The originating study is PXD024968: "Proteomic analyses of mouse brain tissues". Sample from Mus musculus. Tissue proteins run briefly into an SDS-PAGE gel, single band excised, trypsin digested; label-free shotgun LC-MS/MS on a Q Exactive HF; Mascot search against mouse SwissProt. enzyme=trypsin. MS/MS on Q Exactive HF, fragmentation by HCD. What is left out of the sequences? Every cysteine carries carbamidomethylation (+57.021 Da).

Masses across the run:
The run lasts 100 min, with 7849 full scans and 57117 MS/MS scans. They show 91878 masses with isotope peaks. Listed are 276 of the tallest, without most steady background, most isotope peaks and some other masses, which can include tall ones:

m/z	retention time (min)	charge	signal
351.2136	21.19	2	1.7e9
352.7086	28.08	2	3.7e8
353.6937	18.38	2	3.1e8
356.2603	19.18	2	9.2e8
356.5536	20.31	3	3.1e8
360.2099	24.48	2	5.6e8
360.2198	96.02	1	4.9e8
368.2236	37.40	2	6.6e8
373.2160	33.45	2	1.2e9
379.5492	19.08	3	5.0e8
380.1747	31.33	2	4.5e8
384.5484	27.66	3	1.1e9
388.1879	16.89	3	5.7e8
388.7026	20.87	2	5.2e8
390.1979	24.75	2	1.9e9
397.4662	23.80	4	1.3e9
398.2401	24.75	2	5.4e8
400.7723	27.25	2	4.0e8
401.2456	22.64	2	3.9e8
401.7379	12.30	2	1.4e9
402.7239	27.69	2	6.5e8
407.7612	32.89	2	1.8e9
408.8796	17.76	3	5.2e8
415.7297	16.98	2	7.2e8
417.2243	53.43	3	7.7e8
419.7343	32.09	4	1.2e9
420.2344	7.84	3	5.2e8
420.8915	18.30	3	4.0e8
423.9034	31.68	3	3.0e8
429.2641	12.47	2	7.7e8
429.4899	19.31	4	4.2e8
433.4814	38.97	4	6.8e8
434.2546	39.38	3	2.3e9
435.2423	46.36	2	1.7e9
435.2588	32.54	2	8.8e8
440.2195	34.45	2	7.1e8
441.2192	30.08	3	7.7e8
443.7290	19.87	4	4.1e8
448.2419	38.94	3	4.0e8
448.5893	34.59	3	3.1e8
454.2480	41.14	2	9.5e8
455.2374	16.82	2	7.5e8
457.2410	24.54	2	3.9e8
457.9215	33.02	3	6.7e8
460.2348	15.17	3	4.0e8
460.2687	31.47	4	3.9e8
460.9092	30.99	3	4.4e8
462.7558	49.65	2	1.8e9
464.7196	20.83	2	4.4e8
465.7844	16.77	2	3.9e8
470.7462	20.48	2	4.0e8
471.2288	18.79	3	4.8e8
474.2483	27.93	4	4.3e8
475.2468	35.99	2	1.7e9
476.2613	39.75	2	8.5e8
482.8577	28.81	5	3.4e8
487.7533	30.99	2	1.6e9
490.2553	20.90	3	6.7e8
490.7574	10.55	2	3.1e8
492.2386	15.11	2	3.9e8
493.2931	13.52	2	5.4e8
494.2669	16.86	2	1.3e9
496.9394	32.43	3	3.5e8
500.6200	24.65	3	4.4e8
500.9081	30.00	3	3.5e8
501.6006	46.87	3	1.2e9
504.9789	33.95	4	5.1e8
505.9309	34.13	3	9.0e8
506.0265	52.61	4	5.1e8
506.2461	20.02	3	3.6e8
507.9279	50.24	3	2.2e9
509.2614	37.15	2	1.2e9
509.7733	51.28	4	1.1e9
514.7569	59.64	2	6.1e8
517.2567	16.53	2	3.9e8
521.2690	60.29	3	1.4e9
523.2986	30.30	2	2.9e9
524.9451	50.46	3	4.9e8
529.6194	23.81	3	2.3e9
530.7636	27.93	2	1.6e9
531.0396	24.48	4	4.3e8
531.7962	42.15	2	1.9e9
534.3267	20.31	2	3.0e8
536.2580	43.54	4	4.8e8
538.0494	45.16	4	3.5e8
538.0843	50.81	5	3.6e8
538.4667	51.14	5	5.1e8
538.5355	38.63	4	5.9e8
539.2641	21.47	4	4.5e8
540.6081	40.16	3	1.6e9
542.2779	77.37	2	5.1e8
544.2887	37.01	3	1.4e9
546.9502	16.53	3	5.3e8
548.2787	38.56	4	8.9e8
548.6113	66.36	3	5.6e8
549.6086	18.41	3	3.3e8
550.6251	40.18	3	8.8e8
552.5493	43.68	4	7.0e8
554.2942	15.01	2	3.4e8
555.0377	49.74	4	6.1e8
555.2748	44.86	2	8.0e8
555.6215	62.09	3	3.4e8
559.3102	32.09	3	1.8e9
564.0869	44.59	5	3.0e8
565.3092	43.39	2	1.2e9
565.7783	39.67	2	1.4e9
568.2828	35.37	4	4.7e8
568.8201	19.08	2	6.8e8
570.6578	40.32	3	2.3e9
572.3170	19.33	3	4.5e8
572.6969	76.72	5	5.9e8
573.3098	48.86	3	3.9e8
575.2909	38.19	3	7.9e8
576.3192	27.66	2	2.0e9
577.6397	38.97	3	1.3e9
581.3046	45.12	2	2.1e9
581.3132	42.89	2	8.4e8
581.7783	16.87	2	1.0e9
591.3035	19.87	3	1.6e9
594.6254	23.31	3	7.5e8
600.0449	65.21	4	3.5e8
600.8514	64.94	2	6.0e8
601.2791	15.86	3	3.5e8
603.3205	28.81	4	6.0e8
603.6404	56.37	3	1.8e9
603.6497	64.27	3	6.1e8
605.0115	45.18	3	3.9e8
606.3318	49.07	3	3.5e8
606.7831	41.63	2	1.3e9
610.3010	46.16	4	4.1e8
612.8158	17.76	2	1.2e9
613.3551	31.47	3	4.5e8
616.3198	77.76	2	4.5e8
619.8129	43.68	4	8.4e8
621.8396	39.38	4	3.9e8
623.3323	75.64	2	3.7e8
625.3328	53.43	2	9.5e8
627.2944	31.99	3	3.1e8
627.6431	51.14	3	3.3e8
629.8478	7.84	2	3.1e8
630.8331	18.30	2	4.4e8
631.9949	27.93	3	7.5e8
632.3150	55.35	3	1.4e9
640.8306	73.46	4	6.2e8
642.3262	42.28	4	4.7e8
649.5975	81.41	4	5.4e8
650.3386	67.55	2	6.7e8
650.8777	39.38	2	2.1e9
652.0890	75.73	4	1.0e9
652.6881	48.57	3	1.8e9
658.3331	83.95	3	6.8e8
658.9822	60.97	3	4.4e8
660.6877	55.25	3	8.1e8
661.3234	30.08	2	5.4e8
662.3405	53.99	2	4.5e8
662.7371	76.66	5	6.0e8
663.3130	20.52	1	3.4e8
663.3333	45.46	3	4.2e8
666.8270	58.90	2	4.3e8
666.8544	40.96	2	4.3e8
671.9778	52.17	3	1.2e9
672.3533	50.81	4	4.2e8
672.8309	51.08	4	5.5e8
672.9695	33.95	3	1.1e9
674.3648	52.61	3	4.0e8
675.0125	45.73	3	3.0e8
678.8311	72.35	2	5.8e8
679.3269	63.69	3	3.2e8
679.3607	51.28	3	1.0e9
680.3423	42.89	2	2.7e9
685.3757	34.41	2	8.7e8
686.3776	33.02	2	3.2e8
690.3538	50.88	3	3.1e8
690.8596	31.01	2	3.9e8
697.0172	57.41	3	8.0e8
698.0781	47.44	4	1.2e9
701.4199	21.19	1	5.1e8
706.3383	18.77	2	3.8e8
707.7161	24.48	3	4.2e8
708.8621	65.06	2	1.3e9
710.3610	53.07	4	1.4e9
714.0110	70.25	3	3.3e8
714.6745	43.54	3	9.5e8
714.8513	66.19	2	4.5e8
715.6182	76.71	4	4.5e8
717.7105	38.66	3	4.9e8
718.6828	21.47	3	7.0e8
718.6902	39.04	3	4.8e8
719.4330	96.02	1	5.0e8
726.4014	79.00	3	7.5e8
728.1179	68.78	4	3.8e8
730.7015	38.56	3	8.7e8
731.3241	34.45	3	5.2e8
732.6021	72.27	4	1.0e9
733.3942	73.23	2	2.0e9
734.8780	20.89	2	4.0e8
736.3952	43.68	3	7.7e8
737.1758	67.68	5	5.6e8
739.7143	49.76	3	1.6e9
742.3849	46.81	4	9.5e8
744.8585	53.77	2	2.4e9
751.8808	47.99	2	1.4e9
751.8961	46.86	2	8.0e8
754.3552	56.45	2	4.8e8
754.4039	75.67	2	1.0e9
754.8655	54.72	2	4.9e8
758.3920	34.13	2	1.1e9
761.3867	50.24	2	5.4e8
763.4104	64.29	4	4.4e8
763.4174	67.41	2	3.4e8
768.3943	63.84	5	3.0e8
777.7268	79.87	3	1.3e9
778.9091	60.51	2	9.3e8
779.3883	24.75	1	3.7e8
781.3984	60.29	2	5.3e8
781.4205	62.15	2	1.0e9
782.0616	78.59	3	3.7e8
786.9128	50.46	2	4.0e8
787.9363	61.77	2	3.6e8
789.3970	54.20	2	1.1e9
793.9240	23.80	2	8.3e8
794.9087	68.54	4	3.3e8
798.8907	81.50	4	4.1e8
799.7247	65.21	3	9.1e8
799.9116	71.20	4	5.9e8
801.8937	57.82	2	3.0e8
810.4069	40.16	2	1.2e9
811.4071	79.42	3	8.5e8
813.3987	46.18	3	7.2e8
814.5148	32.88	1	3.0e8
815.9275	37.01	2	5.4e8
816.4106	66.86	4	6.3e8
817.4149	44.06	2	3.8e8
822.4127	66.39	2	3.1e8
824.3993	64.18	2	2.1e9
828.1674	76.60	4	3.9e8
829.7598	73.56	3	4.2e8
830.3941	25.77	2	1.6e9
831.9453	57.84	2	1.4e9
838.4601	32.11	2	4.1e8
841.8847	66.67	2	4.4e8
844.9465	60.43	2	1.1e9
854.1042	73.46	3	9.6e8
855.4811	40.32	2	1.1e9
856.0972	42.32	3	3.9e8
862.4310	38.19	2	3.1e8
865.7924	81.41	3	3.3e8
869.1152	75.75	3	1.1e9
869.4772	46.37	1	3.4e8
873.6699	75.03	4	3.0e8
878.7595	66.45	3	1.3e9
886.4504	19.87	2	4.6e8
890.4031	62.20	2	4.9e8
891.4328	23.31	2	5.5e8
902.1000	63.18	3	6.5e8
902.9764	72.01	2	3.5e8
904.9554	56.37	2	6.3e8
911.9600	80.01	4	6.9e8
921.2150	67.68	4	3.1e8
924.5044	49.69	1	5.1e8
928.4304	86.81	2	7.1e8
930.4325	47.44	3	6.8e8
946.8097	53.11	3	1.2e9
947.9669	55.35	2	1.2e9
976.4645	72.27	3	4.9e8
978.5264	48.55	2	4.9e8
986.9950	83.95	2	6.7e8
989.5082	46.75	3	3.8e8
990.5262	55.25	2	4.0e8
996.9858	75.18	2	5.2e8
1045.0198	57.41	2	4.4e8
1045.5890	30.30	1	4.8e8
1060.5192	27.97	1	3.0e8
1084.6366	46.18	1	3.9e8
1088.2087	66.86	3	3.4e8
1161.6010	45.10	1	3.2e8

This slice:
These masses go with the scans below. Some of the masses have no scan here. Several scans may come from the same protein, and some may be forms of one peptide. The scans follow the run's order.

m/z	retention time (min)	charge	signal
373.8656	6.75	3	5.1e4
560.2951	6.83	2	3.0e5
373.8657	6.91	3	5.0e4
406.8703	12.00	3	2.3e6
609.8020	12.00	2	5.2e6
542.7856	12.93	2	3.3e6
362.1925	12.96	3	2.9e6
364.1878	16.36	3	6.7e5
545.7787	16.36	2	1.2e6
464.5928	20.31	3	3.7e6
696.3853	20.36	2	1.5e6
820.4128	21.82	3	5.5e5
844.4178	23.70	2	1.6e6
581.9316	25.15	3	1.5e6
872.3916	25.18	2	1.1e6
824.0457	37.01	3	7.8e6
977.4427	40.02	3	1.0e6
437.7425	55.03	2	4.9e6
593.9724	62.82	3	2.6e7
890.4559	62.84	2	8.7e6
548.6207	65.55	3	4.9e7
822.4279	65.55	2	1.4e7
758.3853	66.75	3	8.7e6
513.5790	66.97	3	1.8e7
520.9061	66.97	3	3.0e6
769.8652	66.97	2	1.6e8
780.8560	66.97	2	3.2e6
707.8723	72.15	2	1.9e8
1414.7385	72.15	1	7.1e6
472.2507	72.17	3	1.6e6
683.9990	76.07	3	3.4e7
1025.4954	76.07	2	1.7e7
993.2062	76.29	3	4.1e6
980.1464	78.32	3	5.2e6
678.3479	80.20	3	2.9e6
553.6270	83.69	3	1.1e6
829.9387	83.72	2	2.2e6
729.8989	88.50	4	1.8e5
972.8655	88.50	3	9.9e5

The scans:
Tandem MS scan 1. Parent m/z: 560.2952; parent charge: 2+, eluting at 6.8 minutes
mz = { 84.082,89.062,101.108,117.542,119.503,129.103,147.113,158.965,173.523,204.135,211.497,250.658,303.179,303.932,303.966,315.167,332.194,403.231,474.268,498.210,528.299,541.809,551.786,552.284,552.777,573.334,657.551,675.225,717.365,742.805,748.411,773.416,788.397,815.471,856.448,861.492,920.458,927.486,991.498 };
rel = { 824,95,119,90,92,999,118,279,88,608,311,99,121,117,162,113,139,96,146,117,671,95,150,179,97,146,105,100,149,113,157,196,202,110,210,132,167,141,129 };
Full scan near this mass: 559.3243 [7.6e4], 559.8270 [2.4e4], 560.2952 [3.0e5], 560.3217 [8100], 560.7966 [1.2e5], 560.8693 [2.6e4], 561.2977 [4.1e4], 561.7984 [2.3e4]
Hits:
1. KAM[Oxidation]EAVAAQGK (prob. 99%)
From: Phosphoglycerate mutase 2 (Pgam2, O70250) (or a close relative)
Identified fragments: immonium K-NH3 (84.082), a1 (101.108), y1-H2O (129.103), y1 (147.113), y2 (204.135), y3-NH3 (315.167), y3 (332.194), y4 (403.231), y5 (474.268), p-CH4SO++ (528.299), p-NH3++ (551.786), p-NH3++ isotope (552.284), y6 (573.334), b7 (717.365), y8 (773.416), b8 (788.397), y9 (920.458), y10-CH4SO (927.486), y10 (991.498)

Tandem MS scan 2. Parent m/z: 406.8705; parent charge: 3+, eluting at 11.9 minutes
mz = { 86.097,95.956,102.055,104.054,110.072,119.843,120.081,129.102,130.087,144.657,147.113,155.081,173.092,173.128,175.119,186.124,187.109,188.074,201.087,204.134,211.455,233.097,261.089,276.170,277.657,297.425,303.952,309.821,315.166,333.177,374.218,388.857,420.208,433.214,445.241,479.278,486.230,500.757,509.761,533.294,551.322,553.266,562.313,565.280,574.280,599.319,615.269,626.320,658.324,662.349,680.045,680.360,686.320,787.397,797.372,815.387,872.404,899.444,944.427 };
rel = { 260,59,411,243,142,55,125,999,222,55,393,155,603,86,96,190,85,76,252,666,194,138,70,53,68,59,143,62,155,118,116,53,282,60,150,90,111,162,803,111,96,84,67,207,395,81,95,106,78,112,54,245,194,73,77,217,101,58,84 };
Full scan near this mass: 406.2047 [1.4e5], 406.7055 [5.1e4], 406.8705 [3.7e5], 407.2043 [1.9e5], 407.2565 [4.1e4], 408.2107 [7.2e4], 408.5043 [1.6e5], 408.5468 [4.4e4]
Hits:
1. AEERAELSEGK (prob. 99%)
From: Tropomyosin alpha-1 chain (Tpm1, P58771)
Identified fragments: immonium L/I (86.097), immonium E (102.055), y1-H2O (129.102), y1-NH3 (130.087), y1 (147.113), a2 (173.092), y2-H2O (186.124), y2-NH3 (187.109), b2 (201.087), y2 (204.134), y3-H2O (315.166), y3 (333.177), y4 (420.208), y8++ (445.241), b4 (486.230), y9-H2O++ (500.757), y9++ (509.761), y5 (533.294), y10-H2O++ (565.280), y10++ (574.280)

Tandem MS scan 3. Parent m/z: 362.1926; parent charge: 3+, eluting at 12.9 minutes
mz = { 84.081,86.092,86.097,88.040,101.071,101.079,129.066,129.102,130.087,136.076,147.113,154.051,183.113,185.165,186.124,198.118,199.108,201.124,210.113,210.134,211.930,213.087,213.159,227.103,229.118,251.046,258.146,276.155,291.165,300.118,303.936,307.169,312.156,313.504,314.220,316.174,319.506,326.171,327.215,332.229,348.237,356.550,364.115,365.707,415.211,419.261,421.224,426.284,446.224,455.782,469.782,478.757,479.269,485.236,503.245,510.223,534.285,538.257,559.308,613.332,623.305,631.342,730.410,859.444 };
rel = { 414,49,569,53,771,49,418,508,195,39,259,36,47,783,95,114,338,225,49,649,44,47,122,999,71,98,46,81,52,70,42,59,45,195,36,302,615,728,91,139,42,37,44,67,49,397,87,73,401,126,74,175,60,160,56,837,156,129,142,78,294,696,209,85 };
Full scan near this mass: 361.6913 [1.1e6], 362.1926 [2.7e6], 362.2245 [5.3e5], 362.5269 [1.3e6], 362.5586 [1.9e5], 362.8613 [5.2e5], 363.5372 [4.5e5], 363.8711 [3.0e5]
Hits:
1. GAPEVPDSGKK (prob. 99%)
From: Triadin (Trdn, E9Q9K5)
Identified fragments: immonium K-NH3 (84.081), immonium D (88.040), a2 (101.071), b2 (129.066), y1-H2O (129.102), y1-NH3 (130.087), y1 (147.113), y4++ (210.134), int(PDS) (300.118), y6-H2O++ (307.169), int(VPD) (312.156), y3-H2O (314.220), y6++ (316.174), y9+++ (319.506), int(PEV) (326.171), y3 (332.229), y7++ (365.707), y4 (419.261), y8-H2O++ (421.224), y9++ (478.757), int(PDSGK) (485.236), y5 (534.285), y6-H2O (613.332), y6 (631.342), y7 (730.410), y8 (859.444)

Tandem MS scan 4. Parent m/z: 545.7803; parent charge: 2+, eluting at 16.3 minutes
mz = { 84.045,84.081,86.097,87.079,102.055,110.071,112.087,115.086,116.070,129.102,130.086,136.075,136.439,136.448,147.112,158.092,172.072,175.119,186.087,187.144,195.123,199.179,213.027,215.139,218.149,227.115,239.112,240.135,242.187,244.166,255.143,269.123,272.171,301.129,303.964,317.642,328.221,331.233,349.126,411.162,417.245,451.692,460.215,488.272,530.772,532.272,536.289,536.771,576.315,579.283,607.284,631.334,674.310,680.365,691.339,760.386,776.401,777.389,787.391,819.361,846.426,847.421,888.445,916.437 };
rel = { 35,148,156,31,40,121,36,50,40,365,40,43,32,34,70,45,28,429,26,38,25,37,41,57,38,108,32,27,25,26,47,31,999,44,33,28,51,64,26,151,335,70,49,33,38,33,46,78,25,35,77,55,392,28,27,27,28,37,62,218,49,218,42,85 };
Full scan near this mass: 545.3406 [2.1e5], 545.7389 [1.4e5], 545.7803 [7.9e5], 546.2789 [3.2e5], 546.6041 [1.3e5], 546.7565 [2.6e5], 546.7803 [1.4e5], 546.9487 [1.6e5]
Hits:
1. SRSEVDLER (prob. 99%)
From: GMP reductase 1 (Gmpr, Q9DCZ1)
Identified fragments: immonium E-H2O (84.045), immonium L/I (86.097), immonium E (102.055), immonium R-NH3 (112.087), y1-NH3 (158.092), y1 (175.119), b2-NH3 (227.115), y3 (417.245), b4 (460.215), y4 (532.272), p-H2O++ (536.771), y5 (631.334), b6 (674.310), y6 (760.386), b7 (787.391), y7 (847.421), a8 (888.445), b8 (916.437)

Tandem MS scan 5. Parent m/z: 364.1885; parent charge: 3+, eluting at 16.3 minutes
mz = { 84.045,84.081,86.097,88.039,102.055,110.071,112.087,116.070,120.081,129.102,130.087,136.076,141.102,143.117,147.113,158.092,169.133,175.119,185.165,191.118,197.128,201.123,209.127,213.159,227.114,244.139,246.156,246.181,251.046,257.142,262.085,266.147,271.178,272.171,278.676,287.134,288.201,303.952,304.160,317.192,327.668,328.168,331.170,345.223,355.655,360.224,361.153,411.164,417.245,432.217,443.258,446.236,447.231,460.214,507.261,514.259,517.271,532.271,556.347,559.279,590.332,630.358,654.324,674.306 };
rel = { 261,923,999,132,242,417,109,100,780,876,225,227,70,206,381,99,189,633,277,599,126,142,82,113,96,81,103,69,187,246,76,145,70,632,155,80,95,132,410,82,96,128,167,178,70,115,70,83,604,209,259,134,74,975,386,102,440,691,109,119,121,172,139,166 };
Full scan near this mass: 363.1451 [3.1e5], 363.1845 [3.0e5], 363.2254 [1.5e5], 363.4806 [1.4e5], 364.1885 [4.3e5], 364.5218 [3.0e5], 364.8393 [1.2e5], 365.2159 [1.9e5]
Same neutral mass as scan 4, at another charge and at about the same time. Shared peaks include that scan's b4, b6, y1, y3 and y4.
Hits:
1. SRSEVDLER (prob. 99%)
From: GMP reductase 1 (Gmpr, Q9DCZ1)
Identified fragments: immonium E-H2O (84.045), immonium L/I (86.097), immonium D (88.039), immonium E (102.055), immonium R-NH3 (112.087), y1-NH3 (158.092), y1 (175.119), y3++ (209.127), b2-NH3 (227.114), b2 (244.139), y2-NH3 (287.134), y2 (304.160), b3 (331.170), y3 (417.245), a4 (432.217), b4 (460.214), y4-H2O (514.259), y4 (532.271), b5 (559.279), b6 (674.306)

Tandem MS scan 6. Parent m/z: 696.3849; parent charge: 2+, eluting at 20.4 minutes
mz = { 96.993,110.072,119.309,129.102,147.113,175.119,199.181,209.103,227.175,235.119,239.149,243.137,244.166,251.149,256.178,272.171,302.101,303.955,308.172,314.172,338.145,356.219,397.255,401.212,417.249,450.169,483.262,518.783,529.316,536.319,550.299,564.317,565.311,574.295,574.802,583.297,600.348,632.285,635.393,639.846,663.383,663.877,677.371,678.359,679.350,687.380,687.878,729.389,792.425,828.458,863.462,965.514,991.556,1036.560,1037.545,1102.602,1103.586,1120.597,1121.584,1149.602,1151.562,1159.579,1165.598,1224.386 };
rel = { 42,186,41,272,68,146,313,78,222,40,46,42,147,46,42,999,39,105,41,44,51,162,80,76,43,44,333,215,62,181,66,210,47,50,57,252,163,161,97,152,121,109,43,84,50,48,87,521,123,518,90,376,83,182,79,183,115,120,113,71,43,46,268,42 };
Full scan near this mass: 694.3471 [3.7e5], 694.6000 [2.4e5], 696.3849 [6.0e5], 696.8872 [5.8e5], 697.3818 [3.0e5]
Hits:
1. ILEAHVEAKEPR (prob. 99%)
From: Tripartite motif-containing protein 72 (Trim72, Q1XH17)
Identified fragments: immonium H (110.072), y1 (175.119), a2 (199.181), int(AH) (209.103), b2 (227.175), y2 (272.171), int(AHV) (308.172), int(LEA) (314.172), int(EAH) (338.145), b3 (356.219), y3 (401.212), y8++ (483.262), y9++ (518.783), y4 (529.316), a5 (536.319), b5 (564.317), y10-H2O++ (574.295), y10-H2O++ isotope (574.802), y10++ (583.297), y5 (600.348), y11++ (639.846), b6 (663.383), p-H2O++ (687.380), p-NH3++ (687.878), y6 (729.389), b7 (792.425), y7 (828.458), b8 (863.462), y8 (965.514), b9 (991.556), y9 (1036.560), b10-H2O (1102.602), b10-NH3 (1103.586), b10 (1120.597), y10 (1165.598)

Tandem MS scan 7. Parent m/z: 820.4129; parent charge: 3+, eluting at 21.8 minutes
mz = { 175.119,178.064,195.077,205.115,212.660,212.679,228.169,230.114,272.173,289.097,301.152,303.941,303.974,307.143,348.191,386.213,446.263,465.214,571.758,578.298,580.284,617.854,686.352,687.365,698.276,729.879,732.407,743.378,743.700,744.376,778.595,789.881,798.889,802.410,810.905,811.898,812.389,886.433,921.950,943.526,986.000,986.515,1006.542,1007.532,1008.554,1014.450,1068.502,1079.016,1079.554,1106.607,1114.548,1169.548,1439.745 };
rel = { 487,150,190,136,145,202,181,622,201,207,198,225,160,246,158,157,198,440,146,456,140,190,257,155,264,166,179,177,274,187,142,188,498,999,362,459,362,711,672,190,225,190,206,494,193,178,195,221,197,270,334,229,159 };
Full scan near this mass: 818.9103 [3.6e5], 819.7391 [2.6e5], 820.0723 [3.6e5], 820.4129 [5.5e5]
Hits:
1. TQAGEKAPTDVVTQGSERPQSDR isolated at M+2 (prob. 90%)
From: Alpha-protein kinase 3 (Alpk3, Q924C5)
Identified fragments: y1 (175.119), b2 (230.114), b3 (301.152), y10-NH3++ (571.758), y10++ (580.284), b7 (686.352), y13++ (729.879), y16++ (886.433), y17++ (921.950), y18++ (986.000), y9-NH3 (1014.450), y20++ (1079.016), y21++ (1114.548)

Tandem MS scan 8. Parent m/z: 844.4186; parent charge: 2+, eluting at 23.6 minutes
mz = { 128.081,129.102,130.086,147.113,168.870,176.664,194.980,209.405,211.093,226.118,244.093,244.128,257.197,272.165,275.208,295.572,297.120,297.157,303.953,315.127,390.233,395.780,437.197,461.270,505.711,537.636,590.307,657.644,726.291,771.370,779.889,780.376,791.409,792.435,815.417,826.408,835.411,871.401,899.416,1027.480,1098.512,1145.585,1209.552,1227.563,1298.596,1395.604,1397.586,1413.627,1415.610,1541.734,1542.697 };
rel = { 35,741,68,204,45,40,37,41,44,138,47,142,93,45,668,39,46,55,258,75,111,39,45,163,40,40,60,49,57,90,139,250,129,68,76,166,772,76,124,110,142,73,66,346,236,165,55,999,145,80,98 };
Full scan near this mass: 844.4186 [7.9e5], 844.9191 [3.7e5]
Hits:
1. ENAIDRAEQAEADKK (prob. 50%)
2. ENALDRAEQAEADKK (prob. 50%)
The I/L forms fit the peaks equally well.
From: Tropomyosin alpha-1 chain (Tpm1, P58771) (or a close relative)
Identified fragments (top candidate): y1-H2O (129.102), y1-NH3 (130.086), y1 (147.113), b2 (244.093), int(DK) (244.128), y2-H2O (257.197), y2 (275.208), b3-H2O (297.120), b3 (315.127), y3 (390.233), y4 (461.270), y5 (590.307), b14++ (771.370), y14++ (779.889), p-H2O++ (835.411), b8 (899.416), b9 (1027.480), b10 (1098.512), y10 (1145.585), b11-H2O (1209.552), b11 (1227.563), b12 (1298.596), b13-H2O (1395.604), b13 (1413.627), b14 (1541.734)

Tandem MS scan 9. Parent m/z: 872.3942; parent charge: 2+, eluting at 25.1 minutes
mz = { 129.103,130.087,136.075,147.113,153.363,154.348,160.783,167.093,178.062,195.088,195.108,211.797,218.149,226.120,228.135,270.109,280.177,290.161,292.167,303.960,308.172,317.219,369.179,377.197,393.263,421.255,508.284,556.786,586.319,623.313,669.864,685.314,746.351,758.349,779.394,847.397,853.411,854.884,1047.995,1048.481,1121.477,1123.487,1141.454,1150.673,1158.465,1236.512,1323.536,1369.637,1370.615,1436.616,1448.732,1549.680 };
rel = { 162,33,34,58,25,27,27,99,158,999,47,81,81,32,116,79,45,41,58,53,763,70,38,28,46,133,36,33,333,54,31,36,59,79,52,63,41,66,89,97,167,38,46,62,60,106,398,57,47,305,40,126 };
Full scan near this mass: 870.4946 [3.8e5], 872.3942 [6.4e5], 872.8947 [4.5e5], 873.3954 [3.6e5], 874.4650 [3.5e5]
Hits:
1. GHIISDGGCTCPGDVAK (prob. 99%)
From: GMP reductase 1 (Gmpr, Q9DCZ1)
Identified fragments: y1-H2O (129.103), y1-NH3 (130.087), y1 (147.113), a2 (167.093), b2 (195.088), y2 (218.149), int(PGD) (270.109), a3 (280.177), b3-H2O (290.161), b3 (308.172), y3 (317.219), b8++ (369.179), a4 (393.263), b4 (421.255), b5 (508.284), y6 (586.319), b6 (623.313), y7 (746.351), y8 (847.397), y11 (1121.477), b11 (1158.465), y12 (1236.512), y13 (1323.536), y14 (1436.616), y15 (1549.680)

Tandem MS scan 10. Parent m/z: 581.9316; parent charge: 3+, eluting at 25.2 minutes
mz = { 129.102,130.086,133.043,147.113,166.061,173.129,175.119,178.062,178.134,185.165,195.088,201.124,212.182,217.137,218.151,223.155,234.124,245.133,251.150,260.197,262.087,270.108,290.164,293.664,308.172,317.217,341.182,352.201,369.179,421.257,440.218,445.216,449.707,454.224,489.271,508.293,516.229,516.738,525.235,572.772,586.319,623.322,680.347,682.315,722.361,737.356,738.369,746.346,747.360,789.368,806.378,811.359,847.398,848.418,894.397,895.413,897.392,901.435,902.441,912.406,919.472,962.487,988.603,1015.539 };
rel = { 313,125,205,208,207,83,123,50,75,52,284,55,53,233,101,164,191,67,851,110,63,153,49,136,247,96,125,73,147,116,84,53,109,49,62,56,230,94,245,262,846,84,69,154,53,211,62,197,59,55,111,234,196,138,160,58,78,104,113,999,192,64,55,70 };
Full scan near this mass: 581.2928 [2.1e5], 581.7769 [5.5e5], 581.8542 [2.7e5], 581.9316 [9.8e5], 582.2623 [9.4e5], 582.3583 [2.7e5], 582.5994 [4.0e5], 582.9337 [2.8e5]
The same neutral mass as scan 9, in a different charge state and at about the same time. Recurring here: scan 9's b6, b8++, y1, y2, y3, y6, y7 and y8.
Hits:
1. GHIISDGGCTCPGDVAK (prob. 99%)
From: GMP reductase 1 (Gmpr, Q9DCZ1)
Identified fragments: y1-H2O (129.102), y1-NH3 (130.086), immonium C(cam) (133.043), y1 (147.113), b2 (195.088), y2-NH3 (201.124), y2 (218.151), y5++ (245.133), int(PGD) (270.108), b3-H2O (290.164), y6++ (293.664), b3 (308.172), y3 (317.217), b8++ (369.179), b4 (421.257), y5 (489.271), b5 (508.293), y6 (586.319), b6 (623.322), b7 (680.347), b8 (737.356), y7 (746.346), y8 (847.398), b9 (897.392)
Apparently also in the isolation window: LHTESGEFSR (2+), giving y1 (175.119), b2 (251.150), b3 (352.201), y6 (682.315), y7 (811.359), y8 (912.406)

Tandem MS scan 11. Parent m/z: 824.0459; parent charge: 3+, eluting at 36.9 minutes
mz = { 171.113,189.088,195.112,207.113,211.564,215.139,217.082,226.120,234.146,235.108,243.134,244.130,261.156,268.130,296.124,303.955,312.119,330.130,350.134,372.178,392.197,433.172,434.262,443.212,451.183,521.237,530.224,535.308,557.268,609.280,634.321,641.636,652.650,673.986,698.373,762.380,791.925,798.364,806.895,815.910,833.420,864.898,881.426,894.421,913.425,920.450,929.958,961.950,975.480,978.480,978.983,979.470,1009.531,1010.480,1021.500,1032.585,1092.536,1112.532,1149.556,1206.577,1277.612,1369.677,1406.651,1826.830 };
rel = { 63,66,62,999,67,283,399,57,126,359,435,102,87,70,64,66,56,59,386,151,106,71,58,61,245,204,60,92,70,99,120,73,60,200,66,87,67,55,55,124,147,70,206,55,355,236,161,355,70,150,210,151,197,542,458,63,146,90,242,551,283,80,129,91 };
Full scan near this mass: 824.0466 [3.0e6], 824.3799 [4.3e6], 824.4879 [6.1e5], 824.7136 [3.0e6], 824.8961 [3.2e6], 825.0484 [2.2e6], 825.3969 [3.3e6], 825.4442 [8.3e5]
Hits:
1. SFDTPPPPM[Oxidation]DEKHNYYTSISK (prob. 99%)
From: Phosphoglycerate mutase 2 (Pgam2, O70250)
Identified fragments: a2 (207.113), y2 (234.146), b2 (235.108), b3 (350.134), b4-H2O (433.172), y4 (434.262), b4 (451.183), b5-H2O (530.224), y5 (535.308), y6 (698.373), y14++ (864.898), y15-CH4SO++ (881.426), y15++ (913.425), y16-CH4SO++ (929.958), y16++ (961.950), y8 (975.480), y17-CH4SO++ (978.480), y17-CH4SO++ isotope (978.983), y17++ (1010.480), y9 (1112.532), y11 (1369.677)
Apparently also in the isolation window: LEEAGGATSAQIEMNK (2+), giving b2 (243.134), y2 (261.156), b3 (372.178), y3 (392.197), b4 (443.212), y4 (521.237), y5 (634.321), y6 (762.380), y7 (833.420), y8 (920.450), y9 (1021.500), y10 (1092.536), y11 (1149.556), y12 (1206.577), y13 (1277.612), y14 (1406.651)

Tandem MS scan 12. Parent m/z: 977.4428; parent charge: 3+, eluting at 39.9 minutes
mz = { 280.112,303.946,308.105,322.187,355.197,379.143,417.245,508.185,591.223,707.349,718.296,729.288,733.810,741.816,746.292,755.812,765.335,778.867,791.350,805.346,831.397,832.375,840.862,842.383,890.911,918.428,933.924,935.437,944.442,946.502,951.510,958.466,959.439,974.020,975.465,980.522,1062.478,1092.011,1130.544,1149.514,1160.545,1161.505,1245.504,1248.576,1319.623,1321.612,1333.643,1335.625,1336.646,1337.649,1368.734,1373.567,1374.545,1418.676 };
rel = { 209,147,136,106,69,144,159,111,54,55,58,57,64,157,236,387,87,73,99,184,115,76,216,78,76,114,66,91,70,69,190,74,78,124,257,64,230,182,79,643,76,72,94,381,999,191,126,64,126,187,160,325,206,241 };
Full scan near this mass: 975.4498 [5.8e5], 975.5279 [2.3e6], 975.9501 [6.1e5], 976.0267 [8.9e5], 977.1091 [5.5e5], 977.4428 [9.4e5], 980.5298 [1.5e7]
Hits:
1. CFAETHPECLQHVAVSSGSGQNDLER isolated at M+2 (prob. 99%)
From: GMP reductase 1 (Gmpr, Q9DCZ1)
Identified fragments: a2 (280.112), b2 (308.105), b3 (379.143), y3 (417.245), b4 (508.185), b5-H2O (591.223), a6 (718.296), b6 (746.292), b12++ (755.812), int(PECLQH) (765.335), b13++ (805.346), y7 (831.397), b14++ (840.862), y8 (918.428), b16++ (933.924), y10 (1062.478), y20++ (1092.011), y11 (1149.514), y21++ (1160.545), b10 (1245.504), y12 (1248.576), y13 (1319.623), b11 (1373.567), y14 (1418.676)

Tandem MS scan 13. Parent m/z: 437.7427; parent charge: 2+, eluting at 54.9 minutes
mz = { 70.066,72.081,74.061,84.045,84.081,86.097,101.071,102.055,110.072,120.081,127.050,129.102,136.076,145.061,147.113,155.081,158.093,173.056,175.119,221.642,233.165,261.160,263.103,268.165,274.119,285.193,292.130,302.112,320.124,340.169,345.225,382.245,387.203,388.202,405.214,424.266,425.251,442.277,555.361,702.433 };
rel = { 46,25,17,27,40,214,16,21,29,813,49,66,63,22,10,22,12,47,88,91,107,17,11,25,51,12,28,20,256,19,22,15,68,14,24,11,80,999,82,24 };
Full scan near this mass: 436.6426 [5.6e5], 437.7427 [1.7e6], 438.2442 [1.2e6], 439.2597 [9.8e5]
Hits:
1. GDFIPGLR (prob. 99%)
From: Pyruvate dehydrogenase E1 component subunit alpha, somatic form, mitochondrial (Pdha1, P35486)
Identified fragments: immonium P (70.066), immonium L/I (86.097), immonium F (120.081), a2 (145.061), int(PG) (155.081), y1-NH3 (158.093), b2 (173.056), y1 (175.119), y4++ (221.642), int(FI-CO) (233.165), int(FI) (261.160), int(DF) (263.103), int(IPG) (268.165), a3 (292.130), b3-H2O (302.112), b3 (320.124), y3 (345.225), y4-H2O (424.266), y4-NH3 (425.251), y4 (442.277), y5 (555.361), y6 (702.433)

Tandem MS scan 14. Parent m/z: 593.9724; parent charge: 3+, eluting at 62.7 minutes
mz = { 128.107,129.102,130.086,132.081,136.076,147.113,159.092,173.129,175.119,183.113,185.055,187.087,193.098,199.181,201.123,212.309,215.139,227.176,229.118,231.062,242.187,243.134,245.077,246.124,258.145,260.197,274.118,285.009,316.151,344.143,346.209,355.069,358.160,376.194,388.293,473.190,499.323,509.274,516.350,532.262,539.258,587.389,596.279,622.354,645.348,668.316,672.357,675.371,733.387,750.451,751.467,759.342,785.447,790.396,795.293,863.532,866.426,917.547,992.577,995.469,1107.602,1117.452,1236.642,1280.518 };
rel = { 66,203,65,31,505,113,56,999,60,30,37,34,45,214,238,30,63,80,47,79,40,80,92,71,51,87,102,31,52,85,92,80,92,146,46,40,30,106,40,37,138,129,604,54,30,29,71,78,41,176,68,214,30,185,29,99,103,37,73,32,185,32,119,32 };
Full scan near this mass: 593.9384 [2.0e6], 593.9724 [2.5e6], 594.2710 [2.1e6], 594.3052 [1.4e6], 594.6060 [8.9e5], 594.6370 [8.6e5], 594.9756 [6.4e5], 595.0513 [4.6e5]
Hits:
1. SIDDLEDELYAQKLK (prob. 99%)
From: Tropomyosin alpha-1 chain (Tpm1, P58771)
Identified fragments: y1-H2O (129.102), y1-NH3 (130.086), immonium Y (136.076), y1 (147.113), a2 (173.129), b2-H2O (183.113), b2 (201.123), int(LE-CO) (215.139), int(ID) (229.118), int(DD) (231.062), y2-H2O (242.187), int(LE) (243.134), int(ED) (245.077), y2 (260.197), b3 (316.151), int(IDD) (344.143), int(DLE) (358.160), y3 (388.293), int(DDLE) (473.190), y4-NH3 (499.323), y4 (516.350), y5 (587.389), y11++ (675.371), y6 (750.451), y13++ (790.396), y7 (863.532), y8 (992.577), y9 (1107.602), y10 (1236.642)
Apparently also in the isolation window: LISWYDNEYGYSNR (3+), giving y1 (175.119), b2 (227.176), y3 (376.194), y4 (539.258), y5 (596.279), y6 (759.342), y9 (1117.452), y10 (1280.518)

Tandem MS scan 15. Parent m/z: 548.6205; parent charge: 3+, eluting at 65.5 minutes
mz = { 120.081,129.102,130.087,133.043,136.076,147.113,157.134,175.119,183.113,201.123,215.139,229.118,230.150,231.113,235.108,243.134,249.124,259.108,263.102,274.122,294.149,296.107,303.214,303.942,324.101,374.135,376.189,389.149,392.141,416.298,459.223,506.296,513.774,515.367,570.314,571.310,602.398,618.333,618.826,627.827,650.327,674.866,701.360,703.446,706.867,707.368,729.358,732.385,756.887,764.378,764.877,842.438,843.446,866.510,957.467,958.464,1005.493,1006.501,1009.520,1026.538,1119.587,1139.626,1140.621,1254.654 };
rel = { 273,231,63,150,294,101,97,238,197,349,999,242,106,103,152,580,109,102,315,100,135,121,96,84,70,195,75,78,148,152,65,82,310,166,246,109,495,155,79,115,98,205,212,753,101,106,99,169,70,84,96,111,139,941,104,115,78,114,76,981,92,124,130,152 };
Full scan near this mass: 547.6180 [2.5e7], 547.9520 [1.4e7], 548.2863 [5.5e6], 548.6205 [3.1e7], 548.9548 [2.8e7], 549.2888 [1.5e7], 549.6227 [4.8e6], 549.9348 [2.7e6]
Hits:
1. IEFDICYTSVLKR (prob. 99%)
From: Phosphoglycerate mutase 2 (Pgam2, O70250)
Identified fragments: immonium F (120.081), immonium C(cam) (133.043), immonium Y (136.076), y1 (175.119), int(DI-CO) (201.123), a2 (215.139), int(DI) (229.118), int(FD-CO) (235.108), b2 (243.134), int(FD) (263.102), int(IC) (274.122), int(CY-CO) (296.107), y2 (303.214), int(CY) (324.101), int(FDI) (376.189), int(DIC) (389.149), y3 (416.298), y8++ (513.774), y4 (515.367), y9++ (570.314), y5 (602.398), y10-H2O++ (618.826), y10++ (627.827), y11++ (701.360), y6 (703.446), y12-H2O++ (756.887), y7 (866.510), y8-NH3 (1009.520), y8 (1026.538), y9 (1139.626), y9 isotope (1140.621), y10 (1254.654)

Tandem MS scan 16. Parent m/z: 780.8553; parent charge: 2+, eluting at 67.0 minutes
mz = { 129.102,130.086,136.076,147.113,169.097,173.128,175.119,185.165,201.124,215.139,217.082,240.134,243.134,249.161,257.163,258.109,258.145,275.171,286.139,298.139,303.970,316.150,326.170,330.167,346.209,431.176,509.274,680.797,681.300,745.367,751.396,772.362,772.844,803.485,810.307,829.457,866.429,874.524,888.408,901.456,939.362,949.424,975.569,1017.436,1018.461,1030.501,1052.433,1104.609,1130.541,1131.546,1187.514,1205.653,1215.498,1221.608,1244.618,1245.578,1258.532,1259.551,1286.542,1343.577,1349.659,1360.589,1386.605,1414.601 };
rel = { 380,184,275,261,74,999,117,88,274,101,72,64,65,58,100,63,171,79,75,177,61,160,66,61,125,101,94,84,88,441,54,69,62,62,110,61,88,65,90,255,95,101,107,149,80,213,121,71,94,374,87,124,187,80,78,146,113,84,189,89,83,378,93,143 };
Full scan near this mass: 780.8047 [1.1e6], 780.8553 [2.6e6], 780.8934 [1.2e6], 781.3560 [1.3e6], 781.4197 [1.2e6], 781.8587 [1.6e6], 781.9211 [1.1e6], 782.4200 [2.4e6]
Compared with scan 14, this peptide measures about 219.20 Da lighter. Recurring here: that scan's b2, b3 and y1. Shifted by that mass, divided by the ion's charge: that scan's y9 to 888.408 (y7 here), y13++ to 680.797 (y11++ here).
Hits:
1. SIDDLEDELYAQK + a sodium ion in place of a proton (+21.982 Da) (site open) (prob. 90%)
From: Tropomyosin alpha-1 chain (Tpm1, P58771)
Identified fragments: y1-H2O (129.102), y1-NH3 (130.086), immonium Y (136.076), y1 (147.113), a2 (173.128), b2 (201.124), int(LE-CO) (215.139), int(LE) (243.134), y2-H2O (257.163), y2-NH3 (258.145), y2 (275.171), b3-H2O (298.139), b3 (316.150), y3 (346.209), b4 (431.176), y4 (509.274), y11++ (680.797), y11++ isotope (681.300), y6 (751.396), b7 (810.307), y7 (888.408), b8 (939.362), b9 (1052.433), y9 (1130.541), a10 (1187.514), b10 (1215.498), y10 (1245.578), b11 (1286.542), y11-NH3 (1343.577), y11 (1360.589), a12 (1386.605), b12 (1414.601)

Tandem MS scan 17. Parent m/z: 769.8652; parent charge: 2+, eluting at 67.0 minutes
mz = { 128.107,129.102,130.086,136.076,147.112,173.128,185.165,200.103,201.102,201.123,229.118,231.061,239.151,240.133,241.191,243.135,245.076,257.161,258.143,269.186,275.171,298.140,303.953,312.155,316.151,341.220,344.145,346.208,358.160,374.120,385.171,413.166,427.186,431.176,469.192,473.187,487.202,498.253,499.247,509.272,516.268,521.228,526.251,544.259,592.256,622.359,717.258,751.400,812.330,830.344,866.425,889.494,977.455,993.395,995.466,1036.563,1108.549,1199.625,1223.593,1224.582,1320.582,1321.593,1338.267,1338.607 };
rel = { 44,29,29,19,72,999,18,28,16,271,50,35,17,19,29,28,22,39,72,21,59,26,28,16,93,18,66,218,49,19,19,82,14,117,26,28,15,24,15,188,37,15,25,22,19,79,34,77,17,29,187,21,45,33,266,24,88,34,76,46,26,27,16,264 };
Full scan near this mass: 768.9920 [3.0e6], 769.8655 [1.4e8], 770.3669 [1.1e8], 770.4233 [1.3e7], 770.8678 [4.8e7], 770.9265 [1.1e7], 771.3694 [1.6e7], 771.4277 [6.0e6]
Relative to scan 16, this peptide measures about 21.98 Da lighter. Shared peaks include scan 16's b2, b3, b4, y1, y2, y3, y4 and y6. Moved by the same mass: scan 16's y7 to 866.425, y9 to 1108.549, y11 to 1338.607.
Hits:
1. SIDDLEDELYAQK (prob. 99%)
From: Tropomyosin alpha-1 chain (Tpm1, P58771)
Identified fragments: y1-H2O (129.102), y1-NH3 (130.086), immonium Y (136.076), y1 (147.112), a2 (173.128), int(AQ) (200.103), b2 (201.123), int(ID) (229.118), int(DD) (231.061), int(LE) (243.135), int(ED) (245.076), y2-H2O (257.161), y2-NH3 (258.143), y2 (275.171), b3-H2O (298.140), b3 (316.151), int(IDD) (344.145), y3 (346.208), int(DLE) (358.160), int(EDE) (374.120), b4-H2O (413.166), b4 (431.176), int(DDLE) (473.187), int(LEDE) (487.202), y4 (509.272), a5 (516.268), int(DELY) (521.228), b5-H2O (526.251), b5 (544.259), y5 (622.359), y6 (751.400), y7 (866.425), y8-H2O (977.455), y8 (995.466), y9 (1108.549), y11-H2O (1320.582), y11-NH3 (1321.593), y11 (1338.607)
Apparently also in the isolation window: VIQYFATIAVTGEK (2+), giving b3 (341.220), y9 (889.494), y10 (1036.563), y11 (1199.625)

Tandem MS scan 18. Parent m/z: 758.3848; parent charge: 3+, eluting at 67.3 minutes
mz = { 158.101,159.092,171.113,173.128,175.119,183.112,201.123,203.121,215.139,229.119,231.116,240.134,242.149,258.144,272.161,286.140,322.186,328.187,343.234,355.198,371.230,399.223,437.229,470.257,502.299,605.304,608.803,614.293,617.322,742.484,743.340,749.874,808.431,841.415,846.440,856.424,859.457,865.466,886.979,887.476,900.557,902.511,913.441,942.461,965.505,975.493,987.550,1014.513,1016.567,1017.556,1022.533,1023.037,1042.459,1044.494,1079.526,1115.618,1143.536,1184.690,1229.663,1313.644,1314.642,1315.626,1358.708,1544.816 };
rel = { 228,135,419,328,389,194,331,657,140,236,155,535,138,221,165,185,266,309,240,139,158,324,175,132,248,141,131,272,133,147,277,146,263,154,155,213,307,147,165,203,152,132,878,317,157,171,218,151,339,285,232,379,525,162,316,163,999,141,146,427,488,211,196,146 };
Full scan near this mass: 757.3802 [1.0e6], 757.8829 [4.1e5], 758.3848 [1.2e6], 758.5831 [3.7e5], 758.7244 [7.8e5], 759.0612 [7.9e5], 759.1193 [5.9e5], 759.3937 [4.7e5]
Hits:
1. M[Oxidation]VN[Ammonia-loss]SNLASVEELKEIDVEVR (prob. 30%)
From: Pyruvate dehydrogenase E1 component subunit alpha, somatic form, mitochondrial (Pdha1, P35486), if the peptide is right
Identified fragments: y1 (175.119), b2-CH4SO (183.112), y4 (502.299), y5 (617.322), y14++ (808.431), y7 (859.457), y17++ (965.505), y8 (987.550), y10 (1229.663), y11 (1358.708), y13 (1544.816)

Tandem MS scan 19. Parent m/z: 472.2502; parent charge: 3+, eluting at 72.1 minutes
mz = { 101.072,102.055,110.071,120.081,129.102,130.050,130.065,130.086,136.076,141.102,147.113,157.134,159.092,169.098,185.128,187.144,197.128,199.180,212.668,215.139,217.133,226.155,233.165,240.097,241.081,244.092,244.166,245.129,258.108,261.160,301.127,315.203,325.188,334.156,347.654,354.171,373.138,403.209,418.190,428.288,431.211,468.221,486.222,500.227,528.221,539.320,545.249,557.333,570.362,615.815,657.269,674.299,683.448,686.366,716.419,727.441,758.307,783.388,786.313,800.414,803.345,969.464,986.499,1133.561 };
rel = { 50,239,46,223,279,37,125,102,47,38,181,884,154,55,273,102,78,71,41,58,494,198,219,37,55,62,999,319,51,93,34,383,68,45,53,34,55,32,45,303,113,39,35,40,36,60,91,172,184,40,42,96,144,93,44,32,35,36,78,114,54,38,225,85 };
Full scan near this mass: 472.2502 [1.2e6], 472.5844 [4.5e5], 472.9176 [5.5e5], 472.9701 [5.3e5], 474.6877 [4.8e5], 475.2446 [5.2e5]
Hits:
1. ALPFWNEEIAPK (prob. 99%)
From: Phosphoglycerate mutase 2 (Pgam2, O70250)
Identified fragments: immonium E (102.055), immonium F (120.081), y1-H2O (129.102), y1-NH3 (130.086), int(AP-CO) (141.102), y1 (147.113), a2 (157.134), immonium W (159.092), int(AP) (169.098), b2 (185.128), int(PF-CO) (217.133), y2-H2O (226.155), int(NE) (244.092), y2 (244.166), int(PF) (245.129), int(WN) (301.127), y3 (315.203), int(FW) (334.156), int(NEE) (373.138), y4 (428.288), int(PFW) (431.211), int(NEEI) (486.222), y5-H2O (539.320), int(PFWN) (545.249), y5 (557.333), y10++ (615.815), y6 (686.366), y7-NH3 (783.388), y7 (800.414), y8 (986.499), y9 (1133.561)

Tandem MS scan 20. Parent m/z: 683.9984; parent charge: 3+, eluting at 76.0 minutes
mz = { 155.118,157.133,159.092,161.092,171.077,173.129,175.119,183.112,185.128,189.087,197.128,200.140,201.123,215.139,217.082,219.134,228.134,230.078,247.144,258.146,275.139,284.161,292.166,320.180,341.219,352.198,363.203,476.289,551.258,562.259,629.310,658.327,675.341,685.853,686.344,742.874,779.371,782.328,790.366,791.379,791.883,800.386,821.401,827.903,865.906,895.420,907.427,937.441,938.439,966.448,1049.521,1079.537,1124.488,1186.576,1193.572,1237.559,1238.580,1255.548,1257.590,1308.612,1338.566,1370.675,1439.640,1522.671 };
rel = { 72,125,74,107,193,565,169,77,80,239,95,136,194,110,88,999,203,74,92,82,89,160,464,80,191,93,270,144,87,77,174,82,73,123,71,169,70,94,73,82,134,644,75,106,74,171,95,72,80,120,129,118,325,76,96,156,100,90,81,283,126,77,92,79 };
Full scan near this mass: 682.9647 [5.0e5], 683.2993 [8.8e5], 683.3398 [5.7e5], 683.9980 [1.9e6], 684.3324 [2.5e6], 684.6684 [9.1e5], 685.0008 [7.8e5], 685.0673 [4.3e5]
Hits:
1. YKAISEELDHALNDMTSI (prob. 99%)
From: Tropomyosin alpha-1 chain (Tpm1, P58771)
Identified fragments: int(AI-CO) (157.133), int(TS-CO) (161.092), int(TS-H2O) (171.077), int(AI) (185.128), int(TS) (189.087), int(KA) (200.140), y2-H2O (201.123), int(SE) (217.082), y2 (219.134), int(LN) (228.134), int(ND) (230.078), b2-NH3 (275.139), b2 (292.166), y3 (320.180), b3 (363.203), b4 (476.289), b11++ (629.310), b6-NH3 (675.341), b12++ (685.853), b13++ (742.874), b14-H2O++ (791.379), b14-H2O++ isotope (791.883), b14++ (800.386), b7 (821.401), b15++ (865.906), b16-H2O++ (907.427), b9 (1049.521), b10 (1186.576)

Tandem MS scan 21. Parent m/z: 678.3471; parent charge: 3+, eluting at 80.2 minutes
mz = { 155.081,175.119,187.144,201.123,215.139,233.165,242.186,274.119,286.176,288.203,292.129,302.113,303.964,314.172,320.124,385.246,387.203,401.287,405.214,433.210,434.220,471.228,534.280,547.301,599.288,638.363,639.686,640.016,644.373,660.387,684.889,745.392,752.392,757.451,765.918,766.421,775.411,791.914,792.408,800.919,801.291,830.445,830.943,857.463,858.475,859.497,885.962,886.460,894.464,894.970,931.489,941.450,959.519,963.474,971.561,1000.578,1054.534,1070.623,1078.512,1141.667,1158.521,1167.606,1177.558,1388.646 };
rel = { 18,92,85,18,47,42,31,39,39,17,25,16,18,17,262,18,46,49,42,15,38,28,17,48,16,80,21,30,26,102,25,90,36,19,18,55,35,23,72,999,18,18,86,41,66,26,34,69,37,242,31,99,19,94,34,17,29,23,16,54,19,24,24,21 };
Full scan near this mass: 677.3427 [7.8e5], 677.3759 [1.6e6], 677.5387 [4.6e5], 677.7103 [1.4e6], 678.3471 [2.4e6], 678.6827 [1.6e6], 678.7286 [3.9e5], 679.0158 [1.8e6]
Relative to scan 13, the neutral mass is about 1158.55 Da heavier. Shared peaks include scan 13's b3 and y1. Shifted by that mass, divided by the ion's charge: scan 13's y4++ to 800.919 (y14++ here).
Hits:
1. GDFIPGLRVDGMDILCVR (prob. 99%)
From: Pyruvate dehydrogenase E1 component subunit alpha, somatic form, mitochondrial (Pdha1, P35486)
Identified fragments: int(PG) (155.081), y1 (175.119), a3 (292.129), b3-H2O (302.113), b3 (320.124), int(ILC) (387.203), a4 (405.214), b4 (433.210), y3 (434.220), y4 (547.301), int(PGLRVD) (638.363), y5 (660.387), y13++ (752.392), y6 (775.411), y14-NH3++ (792.408), y14++ (800.919), y15++ (857.463), y8 (963.474), y9 (1078.512), y10 (1177.558)

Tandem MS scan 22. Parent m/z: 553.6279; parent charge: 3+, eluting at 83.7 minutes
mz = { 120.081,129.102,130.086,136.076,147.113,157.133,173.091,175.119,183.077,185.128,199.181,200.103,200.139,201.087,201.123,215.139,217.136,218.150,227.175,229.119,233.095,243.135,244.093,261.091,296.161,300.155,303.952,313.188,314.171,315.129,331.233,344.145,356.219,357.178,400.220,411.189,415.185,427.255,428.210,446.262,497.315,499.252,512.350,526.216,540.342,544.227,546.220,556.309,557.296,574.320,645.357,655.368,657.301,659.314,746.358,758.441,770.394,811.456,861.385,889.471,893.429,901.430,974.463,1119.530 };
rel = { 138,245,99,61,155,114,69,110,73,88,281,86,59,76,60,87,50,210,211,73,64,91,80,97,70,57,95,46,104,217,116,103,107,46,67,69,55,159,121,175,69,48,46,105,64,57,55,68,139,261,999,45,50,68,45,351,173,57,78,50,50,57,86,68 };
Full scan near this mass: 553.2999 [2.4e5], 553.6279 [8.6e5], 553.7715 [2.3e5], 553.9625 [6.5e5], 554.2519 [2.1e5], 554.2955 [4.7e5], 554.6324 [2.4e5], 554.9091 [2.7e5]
Hits:
1. LLEALDDMLAQDIAK (prob. 99%)
From: EH domain-containing protein 2 (Ehd2, Q8BH64)
Identified fragments: y1-H2O (129.102), y1-NH3 (130.086), y1 (147.113), int(AL-CO) (157.133), int(EA-CO) (173.091), int(EA-H2O) (183.077), int(AL) (185.128), a2 (199.181), int(AQ) (200.103), y2-H2O (200.139), int(EA) (201.087), y2-NH3 (201.123), int(LE-CO) (215.139), y2 (218.150), b2 (227.175), int(LD) (229.119), int(LE) (243.135), int(QD) (244.093), int(LEA-H2O) (296.161), int(ALD) (300.155), int(LAQ) (313.188), int(LEA) (314.171), int(AQD) (315.129), y3 (331.233), int(LDD) (344.145), b3 (356.219), int(QDI) (357.178), int(ALDD) (415.185), b4 (427.255), y4 (446.262), b5 (540.342), y5-H2O (556.309), y5-NH3 (557.296), y5 (574.320), y6 (645.357), b6 (655.368), y7 (758.441), b7 (770.394), b8 (901.430), y10 (1119.530)

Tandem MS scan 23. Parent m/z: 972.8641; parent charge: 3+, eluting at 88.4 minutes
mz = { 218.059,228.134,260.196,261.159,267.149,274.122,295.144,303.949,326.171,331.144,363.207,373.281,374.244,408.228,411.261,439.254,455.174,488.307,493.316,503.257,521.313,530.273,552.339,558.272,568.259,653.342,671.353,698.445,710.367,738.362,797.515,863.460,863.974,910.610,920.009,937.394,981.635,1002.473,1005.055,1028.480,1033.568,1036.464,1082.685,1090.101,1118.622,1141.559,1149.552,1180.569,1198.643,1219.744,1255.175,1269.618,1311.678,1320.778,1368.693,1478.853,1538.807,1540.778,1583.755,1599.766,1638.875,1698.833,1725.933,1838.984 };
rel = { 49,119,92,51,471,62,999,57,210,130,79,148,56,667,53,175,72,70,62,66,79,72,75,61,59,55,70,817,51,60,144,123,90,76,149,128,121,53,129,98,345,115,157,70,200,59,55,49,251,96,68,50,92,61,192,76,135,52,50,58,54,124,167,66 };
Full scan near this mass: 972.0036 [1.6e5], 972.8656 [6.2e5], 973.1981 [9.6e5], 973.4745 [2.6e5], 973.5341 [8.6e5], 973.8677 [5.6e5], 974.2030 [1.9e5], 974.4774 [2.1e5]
Hits:
1. FFLLCGLGGIISCGTTHTALVPLDLIK (prob. 99%)
From: a variant or close relative of Solute carrier family 25 member 3 (Slc25a3, Q8VEM8)
Identified fragments: int(CG) (218.059), int(GLG) (228.134), y2 (260.196), int(FL) (261.159), a2 (267.149), int(LC) (274.122), b2 (295.144), int(PLD) (326.171), int(LCG) (331.144), y3 (373.281), int(FLL) (374.244), b3 (408.228), int(PLDL) (439.254), y4 (488.307), a4 (493.316), b4 (521.313), int(PLDLI) (552.339), y6 (698.445), a6 (710.367), b6 (738.362), y7 (797.515), y16++ (863.460), y8 (910.610), y17++ (920.009), y9 (981.635), y19++ (1005.055), y20++ (1033.568), y10 (1082.685), y21++ (1090.101), y22++ (1118.622), y23++ (1198.643), y11 (1219.744), y24++ (1255.175), y12 (1320.778), y14 (1478.853), y15 (1638.875), y16 (1725.933), y17 (1838.984)

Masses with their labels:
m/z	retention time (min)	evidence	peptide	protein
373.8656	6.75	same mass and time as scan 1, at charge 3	KAM[Oxidation]EAVAAQGK	Pgam2 (or a close relative)
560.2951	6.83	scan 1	KAM[Oxidation]EAVAAQGK	Pgam2 (or a close relative)
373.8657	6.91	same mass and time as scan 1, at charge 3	KAM[Oxidation]EAVAAQGK	Pgam2 (or a close relative)
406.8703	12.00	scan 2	AEERAELSEGK	Tpm1
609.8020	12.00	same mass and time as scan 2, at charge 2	AEERAELSEGK	Tpm1
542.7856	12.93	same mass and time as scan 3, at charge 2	GAPEVPDSGKK	Trdn
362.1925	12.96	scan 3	GAPEVPDSGKK	Trdn
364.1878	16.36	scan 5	SRSEVDLER	Gmpr
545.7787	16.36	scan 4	SRSEVDLER	Gmpr
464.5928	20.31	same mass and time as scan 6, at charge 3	ILEAHVEAKEPR	Trim72
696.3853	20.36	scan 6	ILEAHVEAKEPR	Trim72
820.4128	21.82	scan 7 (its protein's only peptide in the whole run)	TQAGEKAPTDVVTQGSERPQSDR isolated at M+2	Alpk3 (rests on one peptide)
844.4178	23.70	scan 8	ENAIDRAEQAEADKK (I or L uncertain)	Tpm1 (or a close relative)
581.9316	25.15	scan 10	GHIISDGGCTCPGDVAK	Gmpr
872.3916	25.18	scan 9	GHIISDGGCTCPGDVAK	Gmpr
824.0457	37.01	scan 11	SFDTPPPPM[Oxidation]DEKHNYYTSISK	Pgam2
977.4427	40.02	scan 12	CFAETHPECLQHVAVSSGSGQNDLER isolated at M+2	Gmpr
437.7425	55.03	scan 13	GDFIPGLR	Pdha1
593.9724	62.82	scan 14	SIDDLEDELYAQKLK	Tpm1
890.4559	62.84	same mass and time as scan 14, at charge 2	SIDDLEDELYAQKLK	Tpm1
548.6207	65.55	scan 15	IEFDICYTSVLKR	Pgam2
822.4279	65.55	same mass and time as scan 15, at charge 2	IEFDICYTSVLKR	Pgam2
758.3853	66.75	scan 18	M[Oxidation]VN[Ammonia-loss]SNLASVEELKEIDVEVR (only a guess)	Pdha1, if the peptide is right
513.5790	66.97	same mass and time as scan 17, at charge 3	SIDDLEDELYAQK	Tpm1
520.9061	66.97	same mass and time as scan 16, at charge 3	SIDDLEDELYAQK plus a sodium ion in place of a proton (+21.982 Da), site not determined	Tpm1
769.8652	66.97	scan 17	SIDDLEDELYAQK	Tpm1
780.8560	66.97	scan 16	SIDDLEDELYAQK and a sodium ion in place of a proton (+21.982 Da), position not fixed by the fragments	Tpm1
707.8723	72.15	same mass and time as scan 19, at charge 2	ALPFWNEEIAPK	Pgam2
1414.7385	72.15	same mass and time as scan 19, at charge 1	ALPFWNEEIAPK	Pgam2
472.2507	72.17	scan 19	ALPFWNEEIAPK	Pgam2
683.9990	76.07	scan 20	YKAISEELDHALNDMTSI	Tpm1
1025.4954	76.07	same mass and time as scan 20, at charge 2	YKAISEELDHALNDMTSI	Tpm1
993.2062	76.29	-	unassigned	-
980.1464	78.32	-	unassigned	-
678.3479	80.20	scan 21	GDFIPGLRVDGMDILCVR	Pdha1
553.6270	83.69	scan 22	LLEALDDMLAQDIAK	Ehd2
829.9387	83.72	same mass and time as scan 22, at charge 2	LLEALDDMLAQDIAK	Ehd2
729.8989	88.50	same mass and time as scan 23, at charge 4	FFLLCGLGGIISCGTTHTALVPLDLIK	a variant or close relative of Slc25a3
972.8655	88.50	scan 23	FFLLCGLGGIISCGTTHTALVPLDLIK	a variant or close relative of Slc25a3

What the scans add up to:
- Scans 1, 11, 15 and 19: 4 peptides of Phosphoglycerate mutase 2 (Pgam2, O70250). These scans cover residues 50-62, 118-138, 163-174 and 241-251 of its 253 residues. 1 of the peptides could also come from a close relative.
- Scans 2, 8, 14, 16, 17 and 20: 5 peptides of Tropomyosin alpha-1 chain (Tpm1, P58771). These scans cover residues 16-30, 179-189 and 252-284 of its 284 residues. 1 of the peptides could also come from a close relative.
- Scans 4, 5, 9, 10 and 12: 3 peptides of GMP reductase 1 (Gmpr, Q9DCZ1). These scans cover residues 26-34, 87-112 and 214-230 of its 345 residues.
- Scans 13 and 21: 2 peptides of Pyruvate dehydrogenase E1 component subunit alpha, somatic form, mitochondrial (Pdha1, P35486). These scans cover residues 246-263 of its 390 residues. Scan 18 may belong here too.